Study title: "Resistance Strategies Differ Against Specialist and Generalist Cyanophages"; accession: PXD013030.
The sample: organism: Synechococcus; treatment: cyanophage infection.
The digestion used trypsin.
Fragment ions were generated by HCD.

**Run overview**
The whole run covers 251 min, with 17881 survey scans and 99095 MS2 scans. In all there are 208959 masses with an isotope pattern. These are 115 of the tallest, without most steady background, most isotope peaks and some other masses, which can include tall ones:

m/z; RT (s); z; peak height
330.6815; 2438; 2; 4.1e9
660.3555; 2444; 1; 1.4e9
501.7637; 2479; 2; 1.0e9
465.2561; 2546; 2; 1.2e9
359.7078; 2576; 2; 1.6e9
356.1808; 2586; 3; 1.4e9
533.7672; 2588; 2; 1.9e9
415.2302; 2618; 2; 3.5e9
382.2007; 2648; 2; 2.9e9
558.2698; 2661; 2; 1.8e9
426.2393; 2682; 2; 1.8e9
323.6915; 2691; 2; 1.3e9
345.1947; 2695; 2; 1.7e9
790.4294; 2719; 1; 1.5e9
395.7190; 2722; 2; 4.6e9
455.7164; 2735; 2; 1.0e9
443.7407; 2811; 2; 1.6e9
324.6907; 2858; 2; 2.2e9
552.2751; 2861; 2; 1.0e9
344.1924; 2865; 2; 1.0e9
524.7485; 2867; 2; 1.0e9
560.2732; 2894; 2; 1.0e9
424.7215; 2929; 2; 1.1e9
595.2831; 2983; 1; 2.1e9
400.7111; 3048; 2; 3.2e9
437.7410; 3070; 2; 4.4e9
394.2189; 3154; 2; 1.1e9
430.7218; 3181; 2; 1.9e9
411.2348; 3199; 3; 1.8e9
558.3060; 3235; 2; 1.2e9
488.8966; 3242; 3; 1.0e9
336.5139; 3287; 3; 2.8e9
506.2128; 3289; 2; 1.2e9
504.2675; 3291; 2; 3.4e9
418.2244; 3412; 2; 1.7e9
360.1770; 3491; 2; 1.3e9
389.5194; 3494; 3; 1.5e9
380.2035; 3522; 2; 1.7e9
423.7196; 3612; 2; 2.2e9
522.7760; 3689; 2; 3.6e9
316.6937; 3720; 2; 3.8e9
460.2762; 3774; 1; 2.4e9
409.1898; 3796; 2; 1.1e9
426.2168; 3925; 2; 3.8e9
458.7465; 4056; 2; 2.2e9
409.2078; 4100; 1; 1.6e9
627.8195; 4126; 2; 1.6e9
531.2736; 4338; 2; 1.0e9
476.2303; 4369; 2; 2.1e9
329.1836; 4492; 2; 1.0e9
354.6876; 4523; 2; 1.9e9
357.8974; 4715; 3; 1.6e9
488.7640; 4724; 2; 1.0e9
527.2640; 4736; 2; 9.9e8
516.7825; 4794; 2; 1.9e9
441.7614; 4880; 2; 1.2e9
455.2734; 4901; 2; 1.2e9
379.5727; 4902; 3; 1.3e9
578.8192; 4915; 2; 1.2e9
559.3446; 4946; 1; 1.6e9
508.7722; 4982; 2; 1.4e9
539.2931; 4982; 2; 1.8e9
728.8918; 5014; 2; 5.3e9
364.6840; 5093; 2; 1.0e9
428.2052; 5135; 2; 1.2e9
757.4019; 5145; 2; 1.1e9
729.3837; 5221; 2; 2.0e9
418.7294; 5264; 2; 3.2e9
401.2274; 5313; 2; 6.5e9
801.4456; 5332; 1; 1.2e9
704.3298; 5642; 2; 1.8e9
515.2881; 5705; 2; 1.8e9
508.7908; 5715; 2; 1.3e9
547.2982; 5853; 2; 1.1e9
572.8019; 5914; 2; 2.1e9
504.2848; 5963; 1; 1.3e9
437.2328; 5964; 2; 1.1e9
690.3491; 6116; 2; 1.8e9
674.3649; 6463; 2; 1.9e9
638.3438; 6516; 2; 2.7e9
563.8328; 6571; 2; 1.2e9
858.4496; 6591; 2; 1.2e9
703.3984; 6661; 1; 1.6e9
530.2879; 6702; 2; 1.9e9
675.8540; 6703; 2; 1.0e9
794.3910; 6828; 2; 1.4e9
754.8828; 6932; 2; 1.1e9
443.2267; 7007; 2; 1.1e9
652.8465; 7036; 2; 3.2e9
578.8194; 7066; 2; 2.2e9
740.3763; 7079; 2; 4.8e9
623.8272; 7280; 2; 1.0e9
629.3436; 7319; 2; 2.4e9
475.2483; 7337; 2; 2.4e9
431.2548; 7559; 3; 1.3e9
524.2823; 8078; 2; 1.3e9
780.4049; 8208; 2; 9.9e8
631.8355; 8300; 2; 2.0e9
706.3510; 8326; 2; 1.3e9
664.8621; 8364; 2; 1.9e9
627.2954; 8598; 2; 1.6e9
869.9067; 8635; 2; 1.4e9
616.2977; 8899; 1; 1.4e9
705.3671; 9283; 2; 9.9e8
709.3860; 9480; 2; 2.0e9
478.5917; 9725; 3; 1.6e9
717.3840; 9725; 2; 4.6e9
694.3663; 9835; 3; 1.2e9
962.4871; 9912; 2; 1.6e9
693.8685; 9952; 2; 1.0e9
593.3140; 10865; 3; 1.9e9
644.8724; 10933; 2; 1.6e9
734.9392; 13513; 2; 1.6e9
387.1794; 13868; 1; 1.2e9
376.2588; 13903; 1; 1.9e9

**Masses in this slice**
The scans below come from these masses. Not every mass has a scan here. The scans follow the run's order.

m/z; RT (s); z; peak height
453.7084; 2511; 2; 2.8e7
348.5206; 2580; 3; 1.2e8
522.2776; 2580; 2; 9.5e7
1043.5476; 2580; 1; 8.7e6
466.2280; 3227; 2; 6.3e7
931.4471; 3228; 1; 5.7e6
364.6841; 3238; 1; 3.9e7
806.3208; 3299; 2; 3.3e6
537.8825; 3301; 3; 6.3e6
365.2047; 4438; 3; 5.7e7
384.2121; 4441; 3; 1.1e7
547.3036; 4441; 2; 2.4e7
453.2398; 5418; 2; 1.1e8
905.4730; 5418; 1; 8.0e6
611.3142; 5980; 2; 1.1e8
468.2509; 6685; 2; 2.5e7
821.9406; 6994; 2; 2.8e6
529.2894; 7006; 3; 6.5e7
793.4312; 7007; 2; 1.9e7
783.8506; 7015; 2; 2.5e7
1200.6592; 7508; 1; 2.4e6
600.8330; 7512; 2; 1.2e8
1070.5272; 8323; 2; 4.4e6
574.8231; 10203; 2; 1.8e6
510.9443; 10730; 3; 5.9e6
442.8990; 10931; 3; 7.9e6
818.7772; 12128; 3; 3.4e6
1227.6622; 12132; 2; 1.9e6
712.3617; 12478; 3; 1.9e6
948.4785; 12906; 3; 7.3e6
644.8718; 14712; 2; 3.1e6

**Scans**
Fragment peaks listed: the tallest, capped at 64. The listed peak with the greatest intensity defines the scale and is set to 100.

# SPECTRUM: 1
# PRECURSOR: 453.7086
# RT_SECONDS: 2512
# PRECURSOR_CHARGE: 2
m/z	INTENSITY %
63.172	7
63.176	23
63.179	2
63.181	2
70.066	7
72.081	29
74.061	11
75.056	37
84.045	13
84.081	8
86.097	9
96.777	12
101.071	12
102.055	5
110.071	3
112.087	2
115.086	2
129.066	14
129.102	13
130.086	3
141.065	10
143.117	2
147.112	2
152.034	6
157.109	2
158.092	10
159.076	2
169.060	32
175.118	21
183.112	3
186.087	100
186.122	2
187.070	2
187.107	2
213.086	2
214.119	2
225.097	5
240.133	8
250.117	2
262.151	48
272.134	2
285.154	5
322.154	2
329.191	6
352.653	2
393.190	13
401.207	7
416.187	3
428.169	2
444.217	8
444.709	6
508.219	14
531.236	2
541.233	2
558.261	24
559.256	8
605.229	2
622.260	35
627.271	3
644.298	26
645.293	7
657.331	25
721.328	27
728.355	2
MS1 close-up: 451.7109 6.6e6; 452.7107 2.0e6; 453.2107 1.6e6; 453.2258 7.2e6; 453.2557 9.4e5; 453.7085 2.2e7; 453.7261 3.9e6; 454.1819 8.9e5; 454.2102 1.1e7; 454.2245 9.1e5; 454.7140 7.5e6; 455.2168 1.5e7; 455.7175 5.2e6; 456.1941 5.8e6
Best candidate: GQVNDAM[Oxidation]R (99%)
Peak identities: imm(V) (72.081), imm(Q-NH3) (84.045), imm(Q) (101.071), imm(R-NH3) (112.087), y1-H2O (157.109), a2 (158.092), int(DA-CO) (159.076), b2-NH3 (169.060), y1 (175.118), b2 (186.087), int(VN-CO) (186.122), int(DA) (187.070), int(VN) (214.119), b3 (285.154), y2 (322.154), y3-CH4SO (329.191), y6-NH3²⁺ (352.653), y3 (393.190), y7-H2O²⁺ (416.187), y4-CH4SO (444.217), y4 (508.219), y5-CH4SO (558.261), y5-NH3 (605.229), y5 (622.260), y6-CH4SO (657.331), y6 (721.328)

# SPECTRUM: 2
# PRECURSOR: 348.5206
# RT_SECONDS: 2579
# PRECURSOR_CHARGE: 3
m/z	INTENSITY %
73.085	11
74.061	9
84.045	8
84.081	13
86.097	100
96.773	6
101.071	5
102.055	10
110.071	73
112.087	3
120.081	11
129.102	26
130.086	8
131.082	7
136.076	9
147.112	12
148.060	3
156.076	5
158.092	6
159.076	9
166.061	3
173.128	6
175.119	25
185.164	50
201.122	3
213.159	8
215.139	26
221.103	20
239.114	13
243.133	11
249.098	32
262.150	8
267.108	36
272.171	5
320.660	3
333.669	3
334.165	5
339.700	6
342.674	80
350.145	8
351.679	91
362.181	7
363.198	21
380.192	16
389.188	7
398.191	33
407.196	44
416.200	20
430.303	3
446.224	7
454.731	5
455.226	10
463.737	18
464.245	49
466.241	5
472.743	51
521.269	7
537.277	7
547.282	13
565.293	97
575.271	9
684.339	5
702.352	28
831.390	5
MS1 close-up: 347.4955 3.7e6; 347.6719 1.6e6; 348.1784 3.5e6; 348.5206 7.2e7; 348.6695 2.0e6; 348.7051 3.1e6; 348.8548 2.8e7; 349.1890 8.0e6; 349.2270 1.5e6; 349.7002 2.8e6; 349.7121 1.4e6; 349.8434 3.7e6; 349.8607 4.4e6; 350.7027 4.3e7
Best candidate: VLEHTTTSR (99%)
Peak identities: imm(T) (74.061), imm(E-H2O) (84.045), imm(L/I) (86.097), imm(E) (102.055), imm(H) (110.071), imm(R-NH3) (112.087), y1-NH3 (158.092), y1 (175.119), a2 (185.164), b2 (213.159), int(LE-CO) (215.139), int(HT-H2O) (221.103), int(HT) (239.114), int(LE) (243.133), int(EH-H2O) (249.098), y2 (262.150), int(EH) (267.108), y6-H2O²⁺ (342.674), y6²⁺ (351.679), int(LEH-H2O) (362.181), y3 (363.198), int(LEH) (380.192), y7-H2O²⁺ (407.196), y7²⁺ (416.200), y8-H2O²⁺ (463.737), y4 (464.245), y8²⁺ (472.743), y5-H2O (547.282), y5 (565.293), y6-H2O (684.339), y6 (702.352), y7 (831.390)

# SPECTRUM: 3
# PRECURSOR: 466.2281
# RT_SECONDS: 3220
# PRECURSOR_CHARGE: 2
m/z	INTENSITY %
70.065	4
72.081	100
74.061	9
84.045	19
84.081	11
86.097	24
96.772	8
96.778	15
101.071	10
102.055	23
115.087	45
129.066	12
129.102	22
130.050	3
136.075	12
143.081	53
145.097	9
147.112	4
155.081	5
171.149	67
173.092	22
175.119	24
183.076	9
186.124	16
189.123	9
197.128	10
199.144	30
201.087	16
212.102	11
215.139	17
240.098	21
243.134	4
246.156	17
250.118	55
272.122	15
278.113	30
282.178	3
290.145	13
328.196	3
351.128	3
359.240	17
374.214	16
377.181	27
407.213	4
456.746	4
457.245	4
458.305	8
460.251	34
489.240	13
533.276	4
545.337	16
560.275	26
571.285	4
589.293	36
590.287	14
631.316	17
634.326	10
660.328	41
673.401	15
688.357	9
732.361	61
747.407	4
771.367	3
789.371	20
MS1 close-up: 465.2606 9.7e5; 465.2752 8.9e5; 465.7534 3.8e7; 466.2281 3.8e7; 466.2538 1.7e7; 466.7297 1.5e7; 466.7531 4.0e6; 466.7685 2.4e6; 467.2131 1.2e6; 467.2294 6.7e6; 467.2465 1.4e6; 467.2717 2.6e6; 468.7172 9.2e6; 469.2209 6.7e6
Best candidate: AAEAEGLDR (99%)
Peak identities: imm(E-H2O) (84.045), imm(L/I) (86.097), imm(E) (102.055), a2 (115.087), b2 (143.081), y1 (175.119), b3 (272.122), y2 (290.145), y4 (460.251), y5-H2O (571.285), y5 (589.293), y6 (660.328), y7-H2O (771.367), y7 (789.371)

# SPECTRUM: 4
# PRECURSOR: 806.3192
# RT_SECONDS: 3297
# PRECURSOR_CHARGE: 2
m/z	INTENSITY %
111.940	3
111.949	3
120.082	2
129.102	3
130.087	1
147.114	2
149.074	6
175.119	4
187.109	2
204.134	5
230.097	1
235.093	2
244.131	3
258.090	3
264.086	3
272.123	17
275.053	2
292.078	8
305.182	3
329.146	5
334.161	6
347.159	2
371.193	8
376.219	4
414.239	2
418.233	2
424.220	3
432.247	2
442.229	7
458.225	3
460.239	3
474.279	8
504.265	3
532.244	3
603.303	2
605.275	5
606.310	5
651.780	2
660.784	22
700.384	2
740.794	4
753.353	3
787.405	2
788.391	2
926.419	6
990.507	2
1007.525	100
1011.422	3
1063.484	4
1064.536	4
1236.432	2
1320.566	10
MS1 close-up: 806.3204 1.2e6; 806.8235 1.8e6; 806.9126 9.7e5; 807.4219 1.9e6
Best candidate: MC[Carbamidomethyl]PC[Carbamidomethyl]HGSQYDATGK (99%)
Peak identities: y1-H2O (129.102), y1-NH3 (130.087), y1 (147.114), y2-NH3 (187.109), y2 (204.134), a2 (264.086), b2 (292.078), y3 (305.182), y4 (376.219), y10²⁺ (532.244), y12-H2O²⁺ (651.780), y12²⁺ (660.784), y13²⁺ (740.794), y9 (926.419), y10 (1063.484), b10 (1236.432), y12 (1320.566)

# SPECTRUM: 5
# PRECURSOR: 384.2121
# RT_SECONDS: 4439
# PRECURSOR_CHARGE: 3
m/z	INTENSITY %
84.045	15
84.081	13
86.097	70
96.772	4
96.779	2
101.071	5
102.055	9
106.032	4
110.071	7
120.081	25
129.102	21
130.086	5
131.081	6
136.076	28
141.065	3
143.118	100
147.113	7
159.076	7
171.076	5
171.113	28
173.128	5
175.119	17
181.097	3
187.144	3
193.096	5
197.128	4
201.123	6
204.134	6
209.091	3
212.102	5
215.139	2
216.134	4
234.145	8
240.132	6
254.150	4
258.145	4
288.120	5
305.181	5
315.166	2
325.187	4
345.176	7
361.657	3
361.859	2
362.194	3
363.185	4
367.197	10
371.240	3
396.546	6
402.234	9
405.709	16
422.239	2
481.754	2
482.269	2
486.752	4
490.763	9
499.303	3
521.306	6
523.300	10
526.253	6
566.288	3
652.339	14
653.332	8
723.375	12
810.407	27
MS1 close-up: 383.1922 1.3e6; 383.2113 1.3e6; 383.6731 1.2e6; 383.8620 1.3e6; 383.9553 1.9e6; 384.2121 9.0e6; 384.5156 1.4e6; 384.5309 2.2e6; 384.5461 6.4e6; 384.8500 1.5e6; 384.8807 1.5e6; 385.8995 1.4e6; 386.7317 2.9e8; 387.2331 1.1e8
Best candidate: AVGLSAEYK[Carbamidomethyl]R (70%) or none of these (30%)
Peak identities: imm(E-H2O) (84.045), imm(L/I) (86.097), imm(E) (102.055), int(SA-CO) (131.081), imm(Y) (136.076), int(SA-H2O) (141.065), a2 (143.118), int(SA) (159.076), b2 (171.113), int(LS-CO) (173.128), y1 (175.119), int(LS) (201.123), int(GLS-H2O) (240.132), int(GLS) (258.145), int(SAE) (288.120), y5²⁺ (362.194), y6²⁺ (405.709), y8-H2O²⁺ (481.754), y8²⁺ (490.763), y3 (523.300), y4 (652.339), y5 (723.375), y6 (810.407)

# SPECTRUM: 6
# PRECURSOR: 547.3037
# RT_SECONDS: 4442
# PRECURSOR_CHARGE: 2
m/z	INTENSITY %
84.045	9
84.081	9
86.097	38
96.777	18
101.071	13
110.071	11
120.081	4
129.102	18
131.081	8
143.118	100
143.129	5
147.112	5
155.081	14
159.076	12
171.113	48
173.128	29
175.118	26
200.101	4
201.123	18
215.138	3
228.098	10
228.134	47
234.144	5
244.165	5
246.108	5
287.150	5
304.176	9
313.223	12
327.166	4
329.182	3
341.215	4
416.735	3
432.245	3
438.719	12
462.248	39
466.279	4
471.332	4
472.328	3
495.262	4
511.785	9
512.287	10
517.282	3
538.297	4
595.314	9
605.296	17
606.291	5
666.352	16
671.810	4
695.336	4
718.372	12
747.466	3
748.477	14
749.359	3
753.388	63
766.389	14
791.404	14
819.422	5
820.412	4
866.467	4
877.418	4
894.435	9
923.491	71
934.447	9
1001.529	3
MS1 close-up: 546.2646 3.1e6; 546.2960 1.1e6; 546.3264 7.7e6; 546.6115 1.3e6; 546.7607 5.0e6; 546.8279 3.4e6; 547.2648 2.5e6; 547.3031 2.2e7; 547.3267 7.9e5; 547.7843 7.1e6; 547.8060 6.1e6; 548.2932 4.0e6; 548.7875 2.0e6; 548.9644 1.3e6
Best candidate: AVGLSAEYKR (99%)
Peak identities: imm(E-H2O) (84.045), imm(K-NH3) (84.081), imm(L/I) (86.097), int(SA-CO) (131.081), a2 (143.118), int(SA) (159.076), b2 (171.113), int(LS-CO) (173.128), y1 (175.118), int(LS) (201.123), b3 (228.134), a4 (313.223), int(GLSA) (329.182), b4 (341.215), y8²⁺ (462.248), y3 (466.279), y9²⁺ (511.785), y9²⁺ 13C (512.287), parent-H2O²⁺ (538.297), y4 (595.314), y5 (666.352), y6 (753.388), b8 (791.404), y7 (866.467), y8 (923.491)

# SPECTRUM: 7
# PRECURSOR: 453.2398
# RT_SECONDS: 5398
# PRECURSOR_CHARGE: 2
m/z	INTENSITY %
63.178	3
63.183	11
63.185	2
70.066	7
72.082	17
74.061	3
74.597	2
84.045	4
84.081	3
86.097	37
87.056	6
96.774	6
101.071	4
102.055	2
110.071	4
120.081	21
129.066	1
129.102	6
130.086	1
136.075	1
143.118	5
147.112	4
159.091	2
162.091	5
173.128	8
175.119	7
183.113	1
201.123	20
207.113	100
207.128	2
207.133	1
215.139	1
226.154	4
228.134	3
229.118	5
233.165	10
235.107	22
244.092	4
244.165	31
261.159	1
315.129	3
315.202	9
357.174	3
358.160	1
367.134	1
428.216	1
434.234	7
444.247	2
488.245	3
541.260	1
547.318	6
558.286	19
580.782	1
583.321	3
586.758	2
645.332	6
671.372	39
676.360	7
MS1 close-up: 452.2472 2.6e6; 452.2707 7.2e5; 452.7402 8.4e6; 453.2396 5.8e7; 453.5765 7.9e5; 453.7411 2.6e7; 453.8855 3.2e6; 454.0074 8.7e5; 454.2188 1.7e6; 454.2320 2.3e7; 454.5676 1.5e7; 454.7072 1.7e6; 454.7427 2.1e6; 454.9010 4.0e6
Best candidate: SFINEAPK (99%)
Peak identities: imm(P) (70.066), imm(E-H2O) (84.045), imm(K-NH3) (84.081), imm(L/I) (86.097), imm(N) (87.056), imm(E) (102.055), imm(F) (120.081), y1-H2O (129.102), y1-NH3 (130.086), y1 (147.112), a2 (207.113), y2-H2O (226.154), int(IN) (228.134), int(FI-CO) (233.165), b2 (235.107), int(NE) (244.092), y2 (244.165), int(FI) (261.159), int(NEA) (315.129), y3 (315.202), int(INE) (357.174), int(INEA) (428.216), y4 (444.247), y5-NH3 (541.260), y5 (558.286), y6 (671.372)

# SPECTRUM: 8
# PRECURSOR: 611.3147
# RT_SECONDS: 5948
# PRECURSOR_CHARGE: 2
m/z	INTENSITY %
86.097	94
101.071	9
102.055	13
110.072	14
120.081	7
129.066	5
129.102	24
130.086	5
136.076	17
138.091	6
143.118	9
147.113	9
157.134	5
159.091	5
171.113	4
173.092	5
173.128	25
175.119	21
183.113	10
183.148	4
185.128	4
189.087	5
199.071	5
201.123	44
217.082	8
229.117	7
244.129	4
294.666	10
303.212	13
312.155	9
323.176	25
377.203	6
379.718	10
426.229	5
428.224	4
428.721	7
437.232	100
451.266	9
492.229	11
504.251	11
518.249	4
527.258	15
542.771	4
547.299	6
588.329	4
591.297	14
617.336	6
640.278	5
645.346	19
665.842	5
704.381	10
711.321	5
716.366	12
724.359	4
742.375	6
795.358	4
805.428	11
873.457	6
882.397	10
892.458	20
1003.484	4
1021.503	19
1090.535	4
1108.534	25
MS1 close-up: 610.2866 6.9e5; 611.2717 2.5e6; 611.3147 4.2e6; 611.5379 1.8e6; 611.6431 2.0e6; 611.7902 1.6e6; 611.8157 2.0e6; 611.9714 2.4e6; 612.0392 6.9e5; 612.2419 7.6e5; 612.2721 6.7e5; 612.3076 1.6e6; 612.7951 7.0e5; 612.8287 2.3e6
Best candidate: ISESTLVDTEK (99%)
Peak identities: imm(L/I) (86.097), imm(E) (102.055), y1-H2O (129.102), y1-NH3 (130.086), y1 (147.113), a2 (173.128), b2-H2O (183.113), int(ST) (189.087), int(SE-H2O) (199.071), b2 (201.123), int(SE) (217.082), b3-H2O (312.155), y3 (377.203), y4 (492.229), b5 (518.249), y5 (591.297), y6 (704.381), y7 (805.428), y8 (892.458), y9-H2O (1003.484), y9 (1021.503), y10 (1108.534)

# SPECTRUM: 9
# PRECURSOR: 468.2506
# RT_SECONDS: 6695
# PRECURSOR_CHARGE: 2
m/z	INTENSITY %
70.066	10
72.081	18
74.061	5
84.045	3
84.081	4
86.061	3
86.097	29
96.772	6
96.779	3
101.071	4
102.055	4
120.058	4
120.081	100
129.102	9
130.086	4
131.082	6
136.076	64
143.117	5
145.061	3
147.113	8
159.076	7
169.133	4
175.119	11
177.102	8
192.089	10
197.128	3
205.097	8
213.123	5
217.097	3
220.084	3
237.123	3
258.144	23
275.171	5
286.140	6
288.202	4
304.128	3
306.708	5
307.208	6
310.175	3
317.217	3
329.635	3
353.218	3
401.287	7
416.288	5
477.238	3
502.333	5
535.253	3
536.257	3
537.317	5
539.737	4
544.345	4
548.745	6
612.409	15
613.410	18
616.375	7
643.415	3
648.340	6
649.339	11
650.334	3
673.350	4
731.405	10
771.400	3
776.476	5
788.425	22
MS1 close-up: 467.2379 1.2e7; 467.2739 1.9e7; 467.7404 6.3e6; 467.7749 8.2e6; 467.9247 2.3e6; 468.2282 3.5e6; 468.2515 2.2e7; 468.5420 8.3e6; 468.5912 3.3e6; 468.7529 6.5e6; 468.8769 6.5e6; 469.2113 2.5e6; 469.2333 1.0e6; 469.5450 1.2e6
Best candidate: FGDNTLLR (99%)
Peak identities: imm(T) (74.061), imm(L/I) (86.097), imm(F) (120.081), y1 (175.119), a2 (177.102), b2 (205.097), y2 (288.202), y3 (401.287), y4 (502.333), y5 (616.375), y6 (731.405), y7-NH3 (771.400), y7 (788.425)

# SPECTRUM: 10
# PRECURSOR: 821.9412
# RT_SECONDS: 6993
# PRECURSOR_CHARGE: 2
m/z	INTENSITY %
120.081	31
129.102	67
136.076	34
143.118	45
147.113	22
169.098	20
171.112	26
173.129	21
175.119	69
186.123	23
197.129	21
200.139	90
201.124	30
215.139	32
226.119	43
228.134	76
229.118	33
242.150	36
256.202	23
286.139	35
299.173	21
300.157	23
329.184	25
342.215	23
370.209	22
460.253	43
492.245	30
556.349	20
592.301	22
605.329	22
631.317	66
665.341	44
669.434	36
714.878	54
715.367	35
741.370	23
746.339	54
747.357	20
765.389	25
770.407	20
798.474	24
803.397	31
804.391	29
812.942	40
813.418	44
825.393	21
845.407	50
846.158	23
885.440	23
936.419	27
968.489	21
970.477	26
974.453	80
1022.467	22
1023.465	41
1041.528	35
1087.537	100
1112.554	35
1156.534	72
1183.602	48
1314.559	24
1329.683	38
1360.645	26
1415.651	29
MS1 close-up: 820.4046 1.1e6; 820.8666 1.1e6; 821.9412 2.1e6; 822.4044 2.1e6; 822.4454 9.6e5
Best candidate: LTVGK[Carbamidomethyl]LEVDGNPSTR (75%) or none of these (25%)
Peak identities: y1 (175.119), b2-H2O (197.129), b2 (215.139), int(PST) (286.139), int(VGK[Carbamidomethyl]) (342.215), y4 (460.253), b5 (556.349), y6 (631.317), y12²⁺ (665.341), b6 (669.434), y13²⁺ (714.878), y7 (746.339), y14²⁺ (765.389), b7 (798.474), parent-H2O²⁺ (812.942), parent-NH3²⁺ (813.418), y8 (845.407), y9 (974.453), y10 (1087.537), y12 (1329.683)

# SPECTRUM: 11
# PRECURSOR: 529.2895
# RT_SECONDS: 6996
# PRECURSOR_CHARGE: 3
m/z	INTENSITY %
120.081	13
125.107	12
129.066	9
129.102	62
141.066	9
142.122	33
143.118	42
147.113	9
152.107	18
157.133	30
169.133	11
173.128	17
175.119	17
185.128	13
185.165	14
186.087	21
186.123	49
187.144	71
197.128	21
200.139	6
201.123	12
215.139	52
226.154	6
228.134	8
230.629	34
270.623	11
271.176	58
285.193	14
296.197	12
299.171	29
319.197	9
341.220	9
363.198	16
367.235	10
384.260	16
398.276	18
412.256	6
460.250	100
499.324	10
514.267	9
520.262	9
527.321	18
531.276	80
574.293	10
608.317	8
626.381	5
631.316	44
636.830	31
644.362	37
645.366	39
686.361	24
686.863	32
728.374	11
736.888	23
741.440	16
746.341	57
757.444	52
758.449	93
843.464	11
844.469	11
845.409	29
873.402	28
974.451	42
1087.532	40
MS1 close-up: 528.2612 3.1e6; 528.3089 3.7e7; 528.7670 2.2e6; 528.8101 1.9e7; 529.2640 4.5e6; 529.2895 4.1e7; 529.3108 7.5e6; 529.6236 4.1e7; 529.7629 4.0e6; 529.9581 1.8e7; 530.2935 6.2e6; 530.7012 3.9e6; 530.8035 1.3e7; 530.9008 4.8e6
Best candidate: LTVGKLEVDGNPSTR (99%)
Peak identities: int(TV-CO) (173.128), y1 (175.119), int(GK) (186.123), a2 (187.144), b2-H2O (197.128), int(TV) (201.123), b2 (215.139), y4²⁺ (230.629), int(VGK) (285.193), b3-H2O (296.197), y3 (363.198), int(VGKL) (398.276), y4 (460.250), b5 (499.324), y5 (574.293), y11²⁺ (608.317), y6 (631.316), y12²⁺ (636.830), y13²⁺ (686.361), y13²⁺ 13C (686.863), y14-NH3²⁺ (728.374), y14²⁺ (736.888), y7 (746.341), y8 (845.409), y9 (974.451), y10 (1087.532)

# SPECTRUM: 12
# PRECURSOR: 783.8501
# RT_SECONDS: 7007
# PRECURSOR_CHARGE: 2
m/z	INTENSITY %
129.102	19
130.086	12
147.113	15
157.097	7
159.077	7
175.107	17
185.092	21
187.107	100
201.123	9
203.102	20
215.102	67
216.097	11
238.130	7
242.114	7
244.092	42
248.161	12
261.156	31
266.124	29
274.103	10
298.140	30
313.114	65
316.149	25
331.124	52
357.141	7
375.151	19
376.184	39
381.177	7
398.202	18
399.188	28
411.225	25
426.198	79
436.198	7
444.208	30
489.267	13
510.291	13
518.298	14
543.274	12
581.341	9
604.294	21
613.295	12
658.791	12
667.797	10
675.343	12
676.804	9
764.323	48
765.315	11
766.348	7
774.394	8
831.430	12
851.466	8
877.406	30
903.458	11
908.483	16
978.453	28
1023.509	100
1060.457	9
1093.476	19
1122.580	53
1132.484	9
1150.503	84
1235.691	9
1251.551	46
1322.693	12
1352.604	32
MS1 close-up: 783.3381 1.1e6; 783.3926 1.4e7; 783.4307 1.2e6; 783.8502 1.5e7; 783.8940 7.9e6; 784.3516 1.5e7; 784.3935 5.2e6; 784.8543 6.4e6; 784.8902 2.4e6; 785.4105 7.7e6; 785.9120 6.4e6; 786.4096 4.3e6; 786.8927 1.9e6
Best candidate: DVTTGDTLC[Carbamidomethyl]DLNDK (99%)
Peak identities: y1-H2O (129.102), y1-NH3 (130.086), y1 (147.113), int(TG) (159.077), int(TT-CO) (175.107), int(TT-H2O) (185.092), a2 (187.107), int(VT) (201.123), int(TT) (203.102), b2 (215.102), int(TGD) (274.103), b3-H2O (298.140), b3 (316.149), int(TTGD) (375.151), y3 (376.184), b4-H2O (399.188), y4 (489.267), y5 (604.294), y12-H2O²⁺ (667.797), y12²⁺ (676.804), y6 (764.323), y7 (877.406), y8 (978.453), y9 (1093.476), y10-H2O (1132.484), y10 (1150.503), y11 (1251.551), y12 (1352.604)

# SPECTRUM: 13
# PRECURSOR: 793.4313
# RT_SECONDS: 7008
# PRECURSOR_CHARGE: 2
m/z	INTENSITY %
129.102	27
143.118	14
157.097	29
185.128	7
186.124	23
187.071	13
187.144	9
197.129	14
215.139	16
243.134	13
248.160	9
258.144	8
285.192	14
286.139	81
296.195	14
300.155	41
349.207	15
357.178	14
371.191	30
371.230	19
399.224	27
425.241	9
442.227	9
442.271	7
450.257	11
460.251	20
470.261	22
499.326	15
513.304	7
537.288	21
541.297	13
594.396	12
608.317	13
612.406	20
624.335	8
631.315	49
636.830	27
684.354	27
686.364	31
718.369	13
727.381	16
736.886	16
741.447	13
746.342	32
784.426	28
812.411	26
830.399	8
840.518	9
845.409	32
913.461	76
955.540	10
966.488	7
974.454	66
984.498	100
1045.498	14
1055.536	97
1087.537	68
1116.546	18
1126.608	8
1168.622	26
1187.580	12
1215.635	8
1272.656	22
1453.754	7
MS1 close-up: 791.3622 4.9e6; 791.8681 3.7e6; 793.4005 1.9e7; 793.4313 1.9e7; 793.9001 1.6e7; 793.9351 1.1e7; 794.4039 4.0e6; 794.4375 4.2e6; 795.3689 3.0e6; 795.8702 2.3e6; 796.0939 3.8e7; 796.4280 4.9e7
The same neutral mass as scan 11, at another charge and at about the same time. The peaks in common include scan 11's y7, y8, y9, y10, y11²⁺, y12²⁺, y13²⁺ and y14²⁺.
Best candidate: LTVGKLEVDGNPSTR (99%)
Peak identities: a2 (187.144), b2-H2O (197.129), b2 (215.139), int(TVG) (258.144), int(VGK) (285.192), int(PST) (286.139), b3-H2O (296.195), b4 (371.230), y4 (460.251), b5 (499.326), b6-H2O (594.396), y11²⁺ (608.317), b6 (612.406), y6 (631.315), y12²⁺ (636.830), y13²⁺ (686.364), y14²⁺ (736.886), b7 (741.447), y7 (746.342), parent-H2O²⁺ (784.426), b8 (840.518), y8 (845.409), b9 (955.540), y9 (974.454), y10 (1087.537), b11 (1126.608), y11 (1215.635), y12 (1272.656)

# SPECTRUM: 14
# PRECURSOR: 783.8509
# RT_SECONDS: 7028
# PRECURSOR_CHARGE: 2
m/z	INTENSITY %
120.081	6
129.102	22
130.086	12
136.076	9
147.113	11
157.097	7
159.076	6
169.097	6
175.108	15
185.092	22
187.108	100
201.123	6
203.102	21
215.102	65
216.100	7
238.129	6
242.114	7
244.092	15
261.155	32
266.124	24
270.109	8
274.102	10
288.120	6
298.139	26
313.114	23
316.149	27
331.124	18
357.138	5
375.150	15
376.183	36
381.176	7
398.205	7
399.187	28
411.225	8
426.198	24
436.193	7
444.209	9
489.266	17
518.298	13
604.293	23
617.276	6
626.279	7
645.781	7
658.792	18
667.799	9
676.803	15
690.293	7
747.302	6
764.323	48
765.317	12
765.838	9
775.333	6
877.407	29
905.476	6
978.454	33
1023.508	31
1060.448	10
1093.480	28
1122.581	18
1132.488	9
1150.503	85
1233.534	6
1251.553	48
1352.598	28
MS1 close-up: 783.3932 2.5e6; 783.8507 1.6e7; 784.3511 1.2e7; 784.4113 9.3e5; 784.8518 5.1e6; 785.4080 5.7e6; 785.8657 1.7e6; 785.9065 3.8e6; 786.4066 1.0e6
The same precursor as scan 12 and at about the same time. Recurring here: scan 12's y6, y7, y8, y9, y10, y11, y12 and y12²⁺.
Best candidate: DVTTGDTLC[Carbamidomethyl]DLNDK (99%)
Peak identities: y1-H2O (129.102), y1-NH3 (130.086), y1 (147.113), int(TG) (159.076), int(TT-CO) (175.108), int(TT-H2O) (185.092), a2 (187.108), int(VT) (201.123), int(TT) (203.102), b2 (215.102), int(TGD) (274.102), b3-H2O (298.139), b3 (316.149), int(TTGD) (375.150), y3 (376.183), b4-H2O (399.187), y4 (489.266), y5 (604.293), y11-H2O²⁺ (617.276), y11²⁺ (626.279), y12-H2O²⁺ (667.799), y12²⁺ (676.803), b7 (690.293), y6-NH3 (747.302), y6 (764.323), parent-NH3²⁺ (775.333), y7 (877.407), y8 (978.454), y9 (1093.480), y10-H2O (1132.488), y10 (1150.503), y11-H2O (1233.534), y11 (1251.553), y12 (1352.598)

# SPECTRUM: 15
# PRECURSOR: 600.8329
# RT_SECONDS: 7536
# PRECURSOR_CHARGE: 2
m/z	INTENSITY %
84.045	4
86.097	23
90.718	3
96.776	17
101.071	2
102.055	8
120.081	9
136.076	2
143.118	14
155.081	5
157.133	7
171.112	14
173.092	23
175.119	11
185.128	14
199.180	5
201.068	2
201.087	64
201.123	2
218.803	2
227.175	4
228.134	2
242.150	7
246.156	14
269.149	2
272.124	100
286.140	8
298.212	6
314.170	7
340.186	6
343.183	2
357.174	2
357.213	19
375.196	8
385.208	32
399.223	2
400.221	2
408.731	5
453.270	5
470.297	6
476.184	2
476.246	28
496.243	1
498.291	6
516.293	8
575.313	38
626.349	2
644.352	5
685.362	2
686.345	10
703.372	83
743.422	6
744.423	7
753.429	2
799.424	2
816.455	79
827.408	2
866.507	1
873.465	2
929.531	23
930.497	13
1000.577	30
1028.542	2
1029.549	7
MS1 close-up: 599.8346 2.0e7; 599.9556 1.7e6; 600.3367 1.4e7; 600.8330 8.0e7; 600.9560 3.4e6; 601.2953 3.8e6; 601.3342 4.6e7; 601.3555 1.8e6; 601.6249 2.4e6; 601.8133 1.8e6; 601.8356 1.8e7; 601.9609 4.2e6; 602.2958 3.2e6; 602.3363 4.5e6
Best candidate: AEALLQVTEAR (99%)
Peak identities: imm(E-H2O) (84.045), imm(L/I) (86.097), imm(Q) (101.071), imm(E) (102.055), int(AL-CO) (157.133), a2 (173.092), y1 (175.119), int(AL) (185.128), int(LL-CO) (199.180), b2 (201.087), int(VT) (201.123), int(LL) (227.175), int(QV) (228.134), int(LQ) (242.150), y2 (246.156), b3 (272.124), int(ALL) (298.212), int(EAL) (314.170), y6-H2O²⁺ (343.183), a4 (357.213), y3 (375.196), b4 (385.208), y7-NH3²⁺ (400.221), y7²⁺ (408.731), a5 (470.297), y4 (476.246), b5 (498.291), y5 (575.313), b6 (626.349), y6-H2O (685.362), y6-NH3 (686.345), y6 (703.372), y7-NH3 (799.424), y7 (816.455), y8 (929.531), y9 (1000.577)

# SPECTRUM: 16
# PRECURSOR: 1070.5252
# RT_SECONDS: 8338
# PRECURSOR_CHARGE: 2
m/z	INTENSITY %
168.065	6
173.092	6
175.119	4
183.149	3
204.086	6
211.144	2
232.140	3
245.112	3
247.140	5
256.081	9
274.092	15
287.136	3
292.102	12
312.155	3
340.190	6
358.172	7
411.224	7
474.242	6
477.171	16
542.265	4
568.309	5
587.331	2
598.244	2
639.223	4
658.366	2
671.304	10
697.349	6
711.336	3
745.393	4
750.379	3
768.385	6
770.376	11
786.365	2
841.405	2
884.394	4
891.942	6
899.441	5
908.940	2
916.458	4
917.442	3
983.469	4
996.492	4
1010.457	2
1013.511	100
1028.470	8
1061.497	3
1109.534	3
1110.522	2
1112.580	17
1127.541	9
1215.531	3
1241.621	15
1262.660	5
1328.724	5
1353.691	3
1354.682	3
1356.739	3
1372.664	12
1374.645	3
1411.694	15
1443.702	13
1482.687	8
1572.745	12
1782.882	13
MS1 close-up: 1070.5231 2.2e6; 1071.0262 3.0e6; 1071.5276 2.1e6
Best candidate: ATGQPIEAMEVPGNSAINQGR (99%)
Peak identities: b2 (173.092), y1 (175.119), int(PI-CO) (183.149), int(PI) (211.144), y2 (232.140), int(TGQ) (287.136), b4 (358.172), int(PIEA) (411.224), y4 (474.242), int(PIEAM) (542.265), b6 (568.309), y5 (587.331), y6 (658.366), int(PIEAME) (671.304), b7 (697.349), y7 (745.393), b8-H2O (750.379), b8 (768.385), y17²⁺ (891.942), y9 (916.458), y10-NH3 (996.492), b10-H2O (1010.457), y10 (1013.511), b10 (1028.470), b11-H2O (1109.534), b11-NH3 (1110.522), y11 (1112.580), b11 (1127.541), y12 (1241.621), y13 (1372.664), y14 (1443.702), b15 (1482.687), y15 (1572.745), y17 (1782.882)

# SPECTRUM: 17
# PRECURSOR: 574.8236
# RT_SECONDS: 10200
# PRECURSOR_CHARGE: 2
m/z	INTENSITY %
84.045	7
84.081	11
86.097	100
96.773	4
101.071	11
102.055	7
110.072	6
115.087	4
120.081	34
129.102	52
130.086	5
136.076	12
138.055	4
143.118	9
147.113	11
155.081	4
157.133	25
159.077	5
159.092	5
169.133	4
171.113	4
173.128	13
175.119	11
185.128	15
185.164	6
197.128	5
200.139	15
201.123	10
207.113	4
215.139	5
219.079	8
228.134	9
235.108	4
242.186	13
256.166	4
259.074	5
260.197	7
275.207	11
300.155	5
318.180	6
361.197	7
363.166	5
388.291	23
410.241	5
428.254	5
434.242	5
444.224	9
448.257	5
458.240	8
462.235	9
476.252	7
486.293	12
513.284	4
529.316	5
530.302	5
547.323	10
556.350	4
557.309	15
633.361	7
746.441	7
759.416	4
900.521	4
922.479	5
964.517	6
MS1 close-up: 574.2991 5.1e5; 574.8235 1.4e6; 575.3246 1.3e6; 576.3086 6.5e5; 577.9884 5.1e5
Best candidate: AIAM[Oxidation]IFPELK (99%)
Peak identities: imm(E-H2O) (84.045), imm(K-NH3) (84.081), imm(L/I) (86.097), imm(E) (102.055), imm(F) (120.081), y1-H2O (129.102), y1-NH3 (130.086), y1 (147.113), a2 (157.133), b2 (185.128), y2-H2O (242.186), b3 (256.166), y2 (260.197), y4 (486.293), y9-H2O²⁺ (530.302), y5 (633.361), y6 (746.441), y8-CH4SO (900.521), y8 (964.517)

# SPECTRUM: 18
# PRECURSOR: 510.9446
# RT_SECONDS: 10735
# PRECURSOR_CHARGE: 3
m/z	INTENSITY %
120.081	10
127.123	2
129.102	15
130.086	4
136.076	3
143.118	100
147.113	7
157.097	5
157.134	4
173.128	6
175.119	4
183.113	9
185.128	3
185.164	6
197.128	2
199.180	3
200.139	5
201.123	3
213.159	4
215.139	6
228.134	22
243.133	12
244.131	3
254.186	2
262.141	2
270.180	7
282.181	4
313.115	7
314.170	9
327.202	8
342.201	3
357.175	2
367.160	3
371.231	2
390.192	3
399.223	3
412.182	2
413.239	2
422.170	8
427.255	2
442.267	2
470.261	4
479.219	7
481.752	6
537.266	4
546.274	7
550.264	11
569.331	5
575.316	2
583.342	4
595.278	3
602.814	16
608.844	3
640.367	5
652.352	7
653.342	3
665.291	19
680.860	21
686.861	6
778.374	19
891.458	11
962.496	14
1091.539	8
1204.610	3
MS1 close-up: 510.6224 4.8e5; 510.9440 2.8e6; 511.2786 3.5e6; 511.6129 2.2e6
Best candidate: [Carbamidomethyl]-IGVLEALIDKC[Carbamidomethyl]DK (85%) or none of these (15%)
Peak identities: y1-H2O (129.102), y1-NH3 (130.086), a1 (143.118), y1 (147.113), int(GV) (157.097), int(AL-CO) (157.134), int(AL) (185.128), int(VL-CO) (185.164), a2 (200.139), int(VL) (213.159), int(LE-CO) (215.139), b2 (228.134), int(LE) (243.133), y2-H2O (244.131), y2 (262.141), int(GVL) (270.180), int(LEA) (314.170), b3 (327.202), int(VLE) (342.201), int(GVLE) (399.223), int(VLEA) (413.239), y3 (422.170), int(LEAL) (427.255), y8²⁺ (481.752), y9-H2O²⁺ (537.266), y9²⁺ (546.274), y4 (550.264), b5 (569.331), y10²⁺ (602.814), b6 (640.367), y11²⁺ (652.352), y5 (665.291), y12²⁺ (680.860), y6 (778.374), y7 (891.458), y8 (962.496), y9 (1091.539)

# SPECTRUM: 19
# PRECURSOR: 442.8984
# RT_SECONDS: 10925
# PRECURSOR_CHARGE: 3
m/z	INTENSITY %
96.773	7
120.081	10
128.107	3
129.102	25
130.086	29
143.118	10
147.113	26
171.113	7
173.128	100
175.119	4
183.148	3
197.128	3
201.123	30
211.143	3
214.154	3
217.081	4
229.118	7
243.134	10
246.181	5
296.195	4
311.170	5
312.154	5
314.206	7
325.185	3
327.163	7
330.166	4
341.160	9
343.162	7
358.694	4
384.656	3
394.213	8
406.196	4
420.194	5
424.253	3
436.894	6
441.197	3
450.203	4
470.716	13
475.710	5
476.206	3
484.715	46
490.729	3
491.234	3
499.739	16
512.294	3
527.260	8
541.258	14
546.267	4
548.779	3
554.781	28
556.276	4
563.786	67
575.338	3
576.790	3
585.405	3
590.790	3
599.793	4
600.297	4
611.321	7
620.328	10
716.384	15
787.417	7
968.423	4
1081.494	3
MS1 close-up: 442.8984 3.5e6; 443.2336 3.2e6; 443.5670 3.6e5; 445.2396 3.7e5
Best candidate: SLSLLEASELVK, carrying a calcium ion in place of two protons (+37.947 Da) at an undetermined site (85%) or none of these (15%)
Peak identities: y1-H2O (129.102), y1-NH3 (130.086), y1 (147.113), a2 (173.128), b2 (201.123), int(SE) (217.081), int(EL) (243.134), y2 (246.181), int(LSL-H2O) (296.195), int(SEL-H2O) (312.154), int(LSL) (314.206), int(SEL) (330.166), parent-H2O³⁺ (436.894), y10-H2O²⁺ (554.781), y10²⁺ (563.786), y5 (575.338), y11-H2O²⁺ (611.321), y11²⁺ (620.328), b9 (968.423)

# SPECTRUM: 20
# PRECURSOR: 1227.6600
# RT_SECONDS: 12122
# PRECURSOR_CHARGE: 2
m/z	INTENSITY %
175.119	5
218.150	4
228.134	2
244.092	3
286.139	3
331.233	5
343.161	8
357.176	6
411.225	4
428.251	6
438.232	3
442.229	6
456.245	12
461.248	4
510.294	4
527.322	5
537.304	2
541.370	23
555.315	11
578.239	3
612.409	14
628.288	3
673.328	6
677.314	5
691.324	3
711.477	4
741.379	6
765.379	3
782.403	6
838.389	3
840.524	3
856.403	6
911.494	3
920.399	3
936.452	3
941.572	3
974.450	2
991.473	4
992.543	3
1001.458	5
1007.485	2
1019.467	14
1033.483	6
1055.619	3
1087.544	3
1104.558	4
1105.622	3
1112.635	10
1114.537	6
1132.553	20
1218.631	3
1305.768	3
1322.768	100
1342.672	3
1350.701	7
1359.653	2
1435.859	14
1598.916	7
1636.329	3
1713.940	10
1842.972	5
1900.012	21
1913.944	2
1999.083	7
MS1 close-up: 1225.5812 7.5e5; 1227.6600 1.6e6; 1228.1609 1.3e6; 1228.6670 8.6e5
Best candidate: LGGEVVGEDYLPLGNTEVAPIIAK (99%)
Peak identities: y2 (218.150), b3 (228.134), int(GGE) (244.092), int(GEV) (286.139), y3 (331.233), int(GGEV) (343.161), b4 (357.176), a5 (428.251), b5-H2O (438.232), b5 (456.245), a6 (527.322), b6-H2O (537.304), y5 (541.370), b6 (555.315), y6 (612.409), y7 (711.477), b8 (741.379), b9-H2O (838.389), y8 (840.524), b9 (856.403), y9 (941.572), a10 (991.473), b10-H2O (1001.458), b10 (1019.467), y10 (1055.619), a11 (1104.558), y11 (1112.635), b11-H2O (1114.537), b11 (1132.553), y13 (1322.768), b13 (1342.672), y14 (1435.859), y15 (1598.916), y16 (1713.940), y17 (1842.972), y18 (1900.012), b19 (1913.944), y19 (1999.083)

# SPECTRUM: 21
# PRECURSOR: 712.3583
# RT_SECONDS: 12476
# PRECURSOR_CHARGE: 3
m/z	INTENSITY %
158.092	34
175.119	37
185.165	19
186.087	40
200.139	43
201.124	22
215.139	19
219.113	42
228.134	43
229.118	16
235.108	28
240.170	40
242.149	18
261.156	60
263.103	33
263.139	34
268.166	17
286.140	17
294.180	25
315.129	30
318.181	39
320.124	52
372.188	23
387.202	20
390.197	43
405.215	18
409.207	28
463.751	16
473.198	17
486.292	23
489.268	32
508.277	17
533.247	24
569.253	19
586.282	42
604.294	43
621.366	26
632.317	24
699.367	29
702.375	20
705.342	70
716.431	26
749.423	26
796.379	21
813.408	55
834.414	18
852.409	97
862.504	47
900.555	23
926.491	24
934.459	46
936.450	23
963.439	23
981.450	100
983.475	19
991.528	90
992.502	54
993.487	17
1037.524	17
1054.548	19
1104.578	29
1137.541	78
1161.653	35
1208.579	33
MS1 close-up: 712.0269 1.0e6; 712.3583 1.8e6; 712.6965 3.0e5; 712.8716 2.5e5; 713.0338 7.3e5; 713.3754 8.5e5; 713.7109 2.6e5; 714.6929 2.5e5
Best candidate: NSAEAFAAIALAAVAC[Carbamidomethyl]DGSLGR (15%) or [Carbamidomethyl]-PIDSVTAALEALDHQDAGVR (10%) or none of these (75%)
Peak identities, taking the likeliest candidate: y1-NH3 (158.092), y1 (175.119), b5 (473.198), y5 (489.268), y6 (604.294), y9 (934.459)

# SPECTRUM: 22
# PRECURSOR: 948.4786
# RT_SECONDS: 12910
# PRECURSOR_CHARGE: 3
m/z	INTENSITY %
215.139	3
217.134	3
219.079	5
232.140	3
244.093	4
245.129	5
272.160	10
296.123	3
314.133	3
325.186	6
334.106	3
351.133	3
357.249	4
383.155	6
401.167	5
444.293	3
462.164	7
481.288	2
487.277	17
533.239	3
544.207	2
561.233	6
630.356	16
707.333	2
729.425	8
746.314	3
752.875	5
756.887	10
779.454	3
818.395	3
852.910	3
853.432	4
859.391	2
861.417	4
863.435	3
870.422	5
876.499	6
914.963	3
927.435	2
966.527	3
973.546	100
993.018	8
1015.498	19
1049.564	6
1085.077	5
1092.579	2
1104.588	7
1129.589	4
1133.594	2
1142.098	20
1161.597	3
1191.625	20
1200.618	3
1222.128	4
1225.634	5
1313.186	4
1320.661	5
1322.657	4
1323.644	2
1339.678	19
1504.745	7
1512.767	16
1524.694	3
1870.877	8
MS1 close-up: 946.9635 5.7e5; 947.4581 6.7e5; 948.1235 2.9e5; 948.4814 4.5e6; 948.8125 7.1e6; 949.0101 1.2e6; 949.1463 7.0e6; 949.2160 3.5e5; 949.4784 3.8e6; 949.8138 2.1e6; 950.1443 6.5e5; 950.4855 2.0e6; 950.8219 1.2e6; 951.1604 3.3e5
Best candidate: SMDQVNALRPLNPSESMPFVGEVLGR (99%)
Peak identities: int(PF-CO) (217.134), b2 (219.079), y2 (232.140), int(DQ) (244.093), int(PF) (245.129), int(PSE-H2O) (296.123), int(PSE) (314.133), int(PLN) (325.186), b3 (334.106), int(PSES) (401.167), y4 (444.293), b4 (462.164), int(RPLN) (481.288), y9²⁺ (487.277), a5 (533.239), b5-NH3 (544.207), b5 (561.233), y6 (630.356), y7 (729.425), b7 (746.314), y14²⁺ (752.875), b15-NH3²⁺ (818.395), b8 (859.391), b16-H2O²⁺ (861.417), b16²⁺ (870.422), y8 (876.499), y17²⁺ (914.963), b17-NH3²⁺ (927.435), y9 (973.546), y18²⁺ (993.018), b9 (1015.498), y19²⁺ (1049.564), y20²⁺ (1085.077), y10 (1104.588), y21-NH3²⁺ (1133.594), y21²⁺ (1142.098), y11 (1191.625), b11 (1225.634), y24²⁺ (1313.186), y12 (1320.661), b12-NH3 (1322.657), b12 (1339.678), y14 (1504.745), b17 (1870.877)

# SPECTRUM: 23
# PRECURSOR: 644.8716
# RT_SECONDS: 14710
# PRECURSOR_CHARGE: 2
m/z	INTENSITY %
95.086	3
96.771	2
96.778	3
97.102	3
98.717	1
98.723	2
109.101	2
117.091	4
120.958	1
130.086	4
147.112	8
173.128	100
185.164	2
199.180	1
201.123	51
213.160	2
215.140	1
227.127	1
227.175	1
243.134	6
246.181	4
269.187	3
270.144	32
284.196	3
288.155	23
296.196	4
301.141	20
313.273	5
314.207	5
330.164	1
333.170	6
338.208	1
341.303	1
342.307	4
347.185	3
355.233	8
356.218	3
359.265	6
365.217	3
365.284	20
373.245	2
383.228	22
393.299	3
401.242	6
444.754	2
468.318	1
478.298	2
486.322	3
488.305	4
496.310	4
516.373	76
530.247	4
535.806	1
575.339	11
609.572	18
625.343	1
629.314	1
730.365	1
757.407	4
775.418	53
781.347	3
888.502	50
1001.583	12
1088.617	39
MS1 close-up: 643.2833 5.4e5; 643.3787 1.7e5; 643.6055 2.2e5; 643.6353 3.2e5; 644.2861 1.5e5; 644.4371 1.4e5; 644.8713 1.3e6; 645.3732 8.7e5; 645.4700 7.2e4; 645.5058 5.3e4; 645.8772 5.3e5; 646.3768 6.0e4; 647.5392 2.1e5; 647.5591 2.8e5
Against scan 19, the neutral mass is about 37.94 Da lighter. Recurring here: scan 19's b2, y1, y2 and y5.
Best candidate: SLSLLEASELVK (99%)
Peak identities: y1-NH3 (130.086), y1 (147.112), a2 (173.128), int(LV-CO) (185.164), int(LL-CO) (199.180), b2 (201.123), int(LV) (213.160), int(LE-CO) (215.140), int(LL) (227.175), int(LE) (243.134), y2 (246.181), b3-H2O (270.144), b3 (288.155), int(LSL-H2O) (296.196), int(LSL) (314.207), int(SEL) (330.164), int(LLE-H2O) (338.208), int(LLE) (356.218), y3 (359.265), a4 (373.245), b4-H2O (383.228), b4 (401.242), y8²⁺ (444.754), y4 (488.305), b5-H2O (496.310), y10-H2O²⁺ (535.806), y5 (575.339), y7-H2O (757.407), y7 (775.418), y8 (888.502), y9 (1001.583), y10 (1088.617)

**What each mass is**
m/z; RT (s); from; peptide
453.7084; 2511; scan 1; GQVNDAM[Oxidation]R
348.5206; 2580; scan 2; VLEHTTTSR
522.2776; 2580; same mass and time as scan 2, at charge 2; VLEHTTTSR
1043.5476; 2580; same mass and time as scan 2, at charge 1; VLEHTTTSR
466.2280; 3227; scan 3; AAEAEGLDR
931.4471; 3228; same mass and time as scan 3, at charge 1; AAEAEGLDR
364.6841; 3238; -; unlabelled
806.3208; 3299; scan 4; MC[Carbamidomethyl]PC[Carbamidomethyl]HGSQYDATGK
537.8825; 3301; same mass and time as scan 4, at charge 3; MC[Carbamidomethyl]PC[Carbamidomethyl]HGSQYDATGK
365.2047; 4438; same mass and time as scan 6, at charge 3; AVGLSAEYKR
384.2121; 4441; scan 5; AVGLSAEYK[Carbamidomethyl]R (uncertain)
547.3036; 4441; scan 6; AVGLSAEYKR
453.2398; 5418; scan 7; SFINEAPK
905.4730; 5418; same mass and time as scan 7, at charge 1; SFINEAPK
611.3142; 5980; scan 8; ISESTLVDTEK
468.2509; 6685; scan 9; FGDNTLLR
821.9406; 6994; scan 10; LTVGK[Carbamidomethyl]LEVDGNPSTR (uncertain)
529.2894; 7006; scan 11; LTVGKLEVDGNPSTR
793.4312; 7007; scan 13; LTVGKLEVDGNPSTR
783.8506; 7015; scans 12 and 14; DVTTGDTLC[Carbamidomethyl]DLNDK
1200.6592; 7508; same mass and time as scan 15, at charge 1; AEALLQVTEAR
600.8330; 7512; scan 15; AEALLQVTEAR
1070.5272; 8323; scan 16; ATGQPIEAMEVPGNSAINQGR
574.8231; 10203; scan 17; AIAM[Oxidation]IFPELK
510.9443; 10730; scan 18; [Carbamidomethyl]-IGVLEALIDKC[Carbamidomethyl]DK
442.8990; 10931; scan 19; SLSLLEASELVK, carrying a calcium ion in place of two protons (+37.947 Da) at an undetermined site
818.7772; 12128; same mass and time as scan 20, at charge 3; LGGEVVGEDYLPLGNTEVAPIIAK
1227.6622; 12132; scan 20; LGGEVVGEDYLPLGNTEVAPIIAK
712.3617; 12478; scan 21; NSAEAFAAIALAAVAC[Carbamidomethyl]DGSLGR (only a guess)
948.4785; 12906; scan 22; SMDQVNALRPLNPSESMPFVGEVLGR
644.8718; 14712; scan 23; SLSLLEASELVK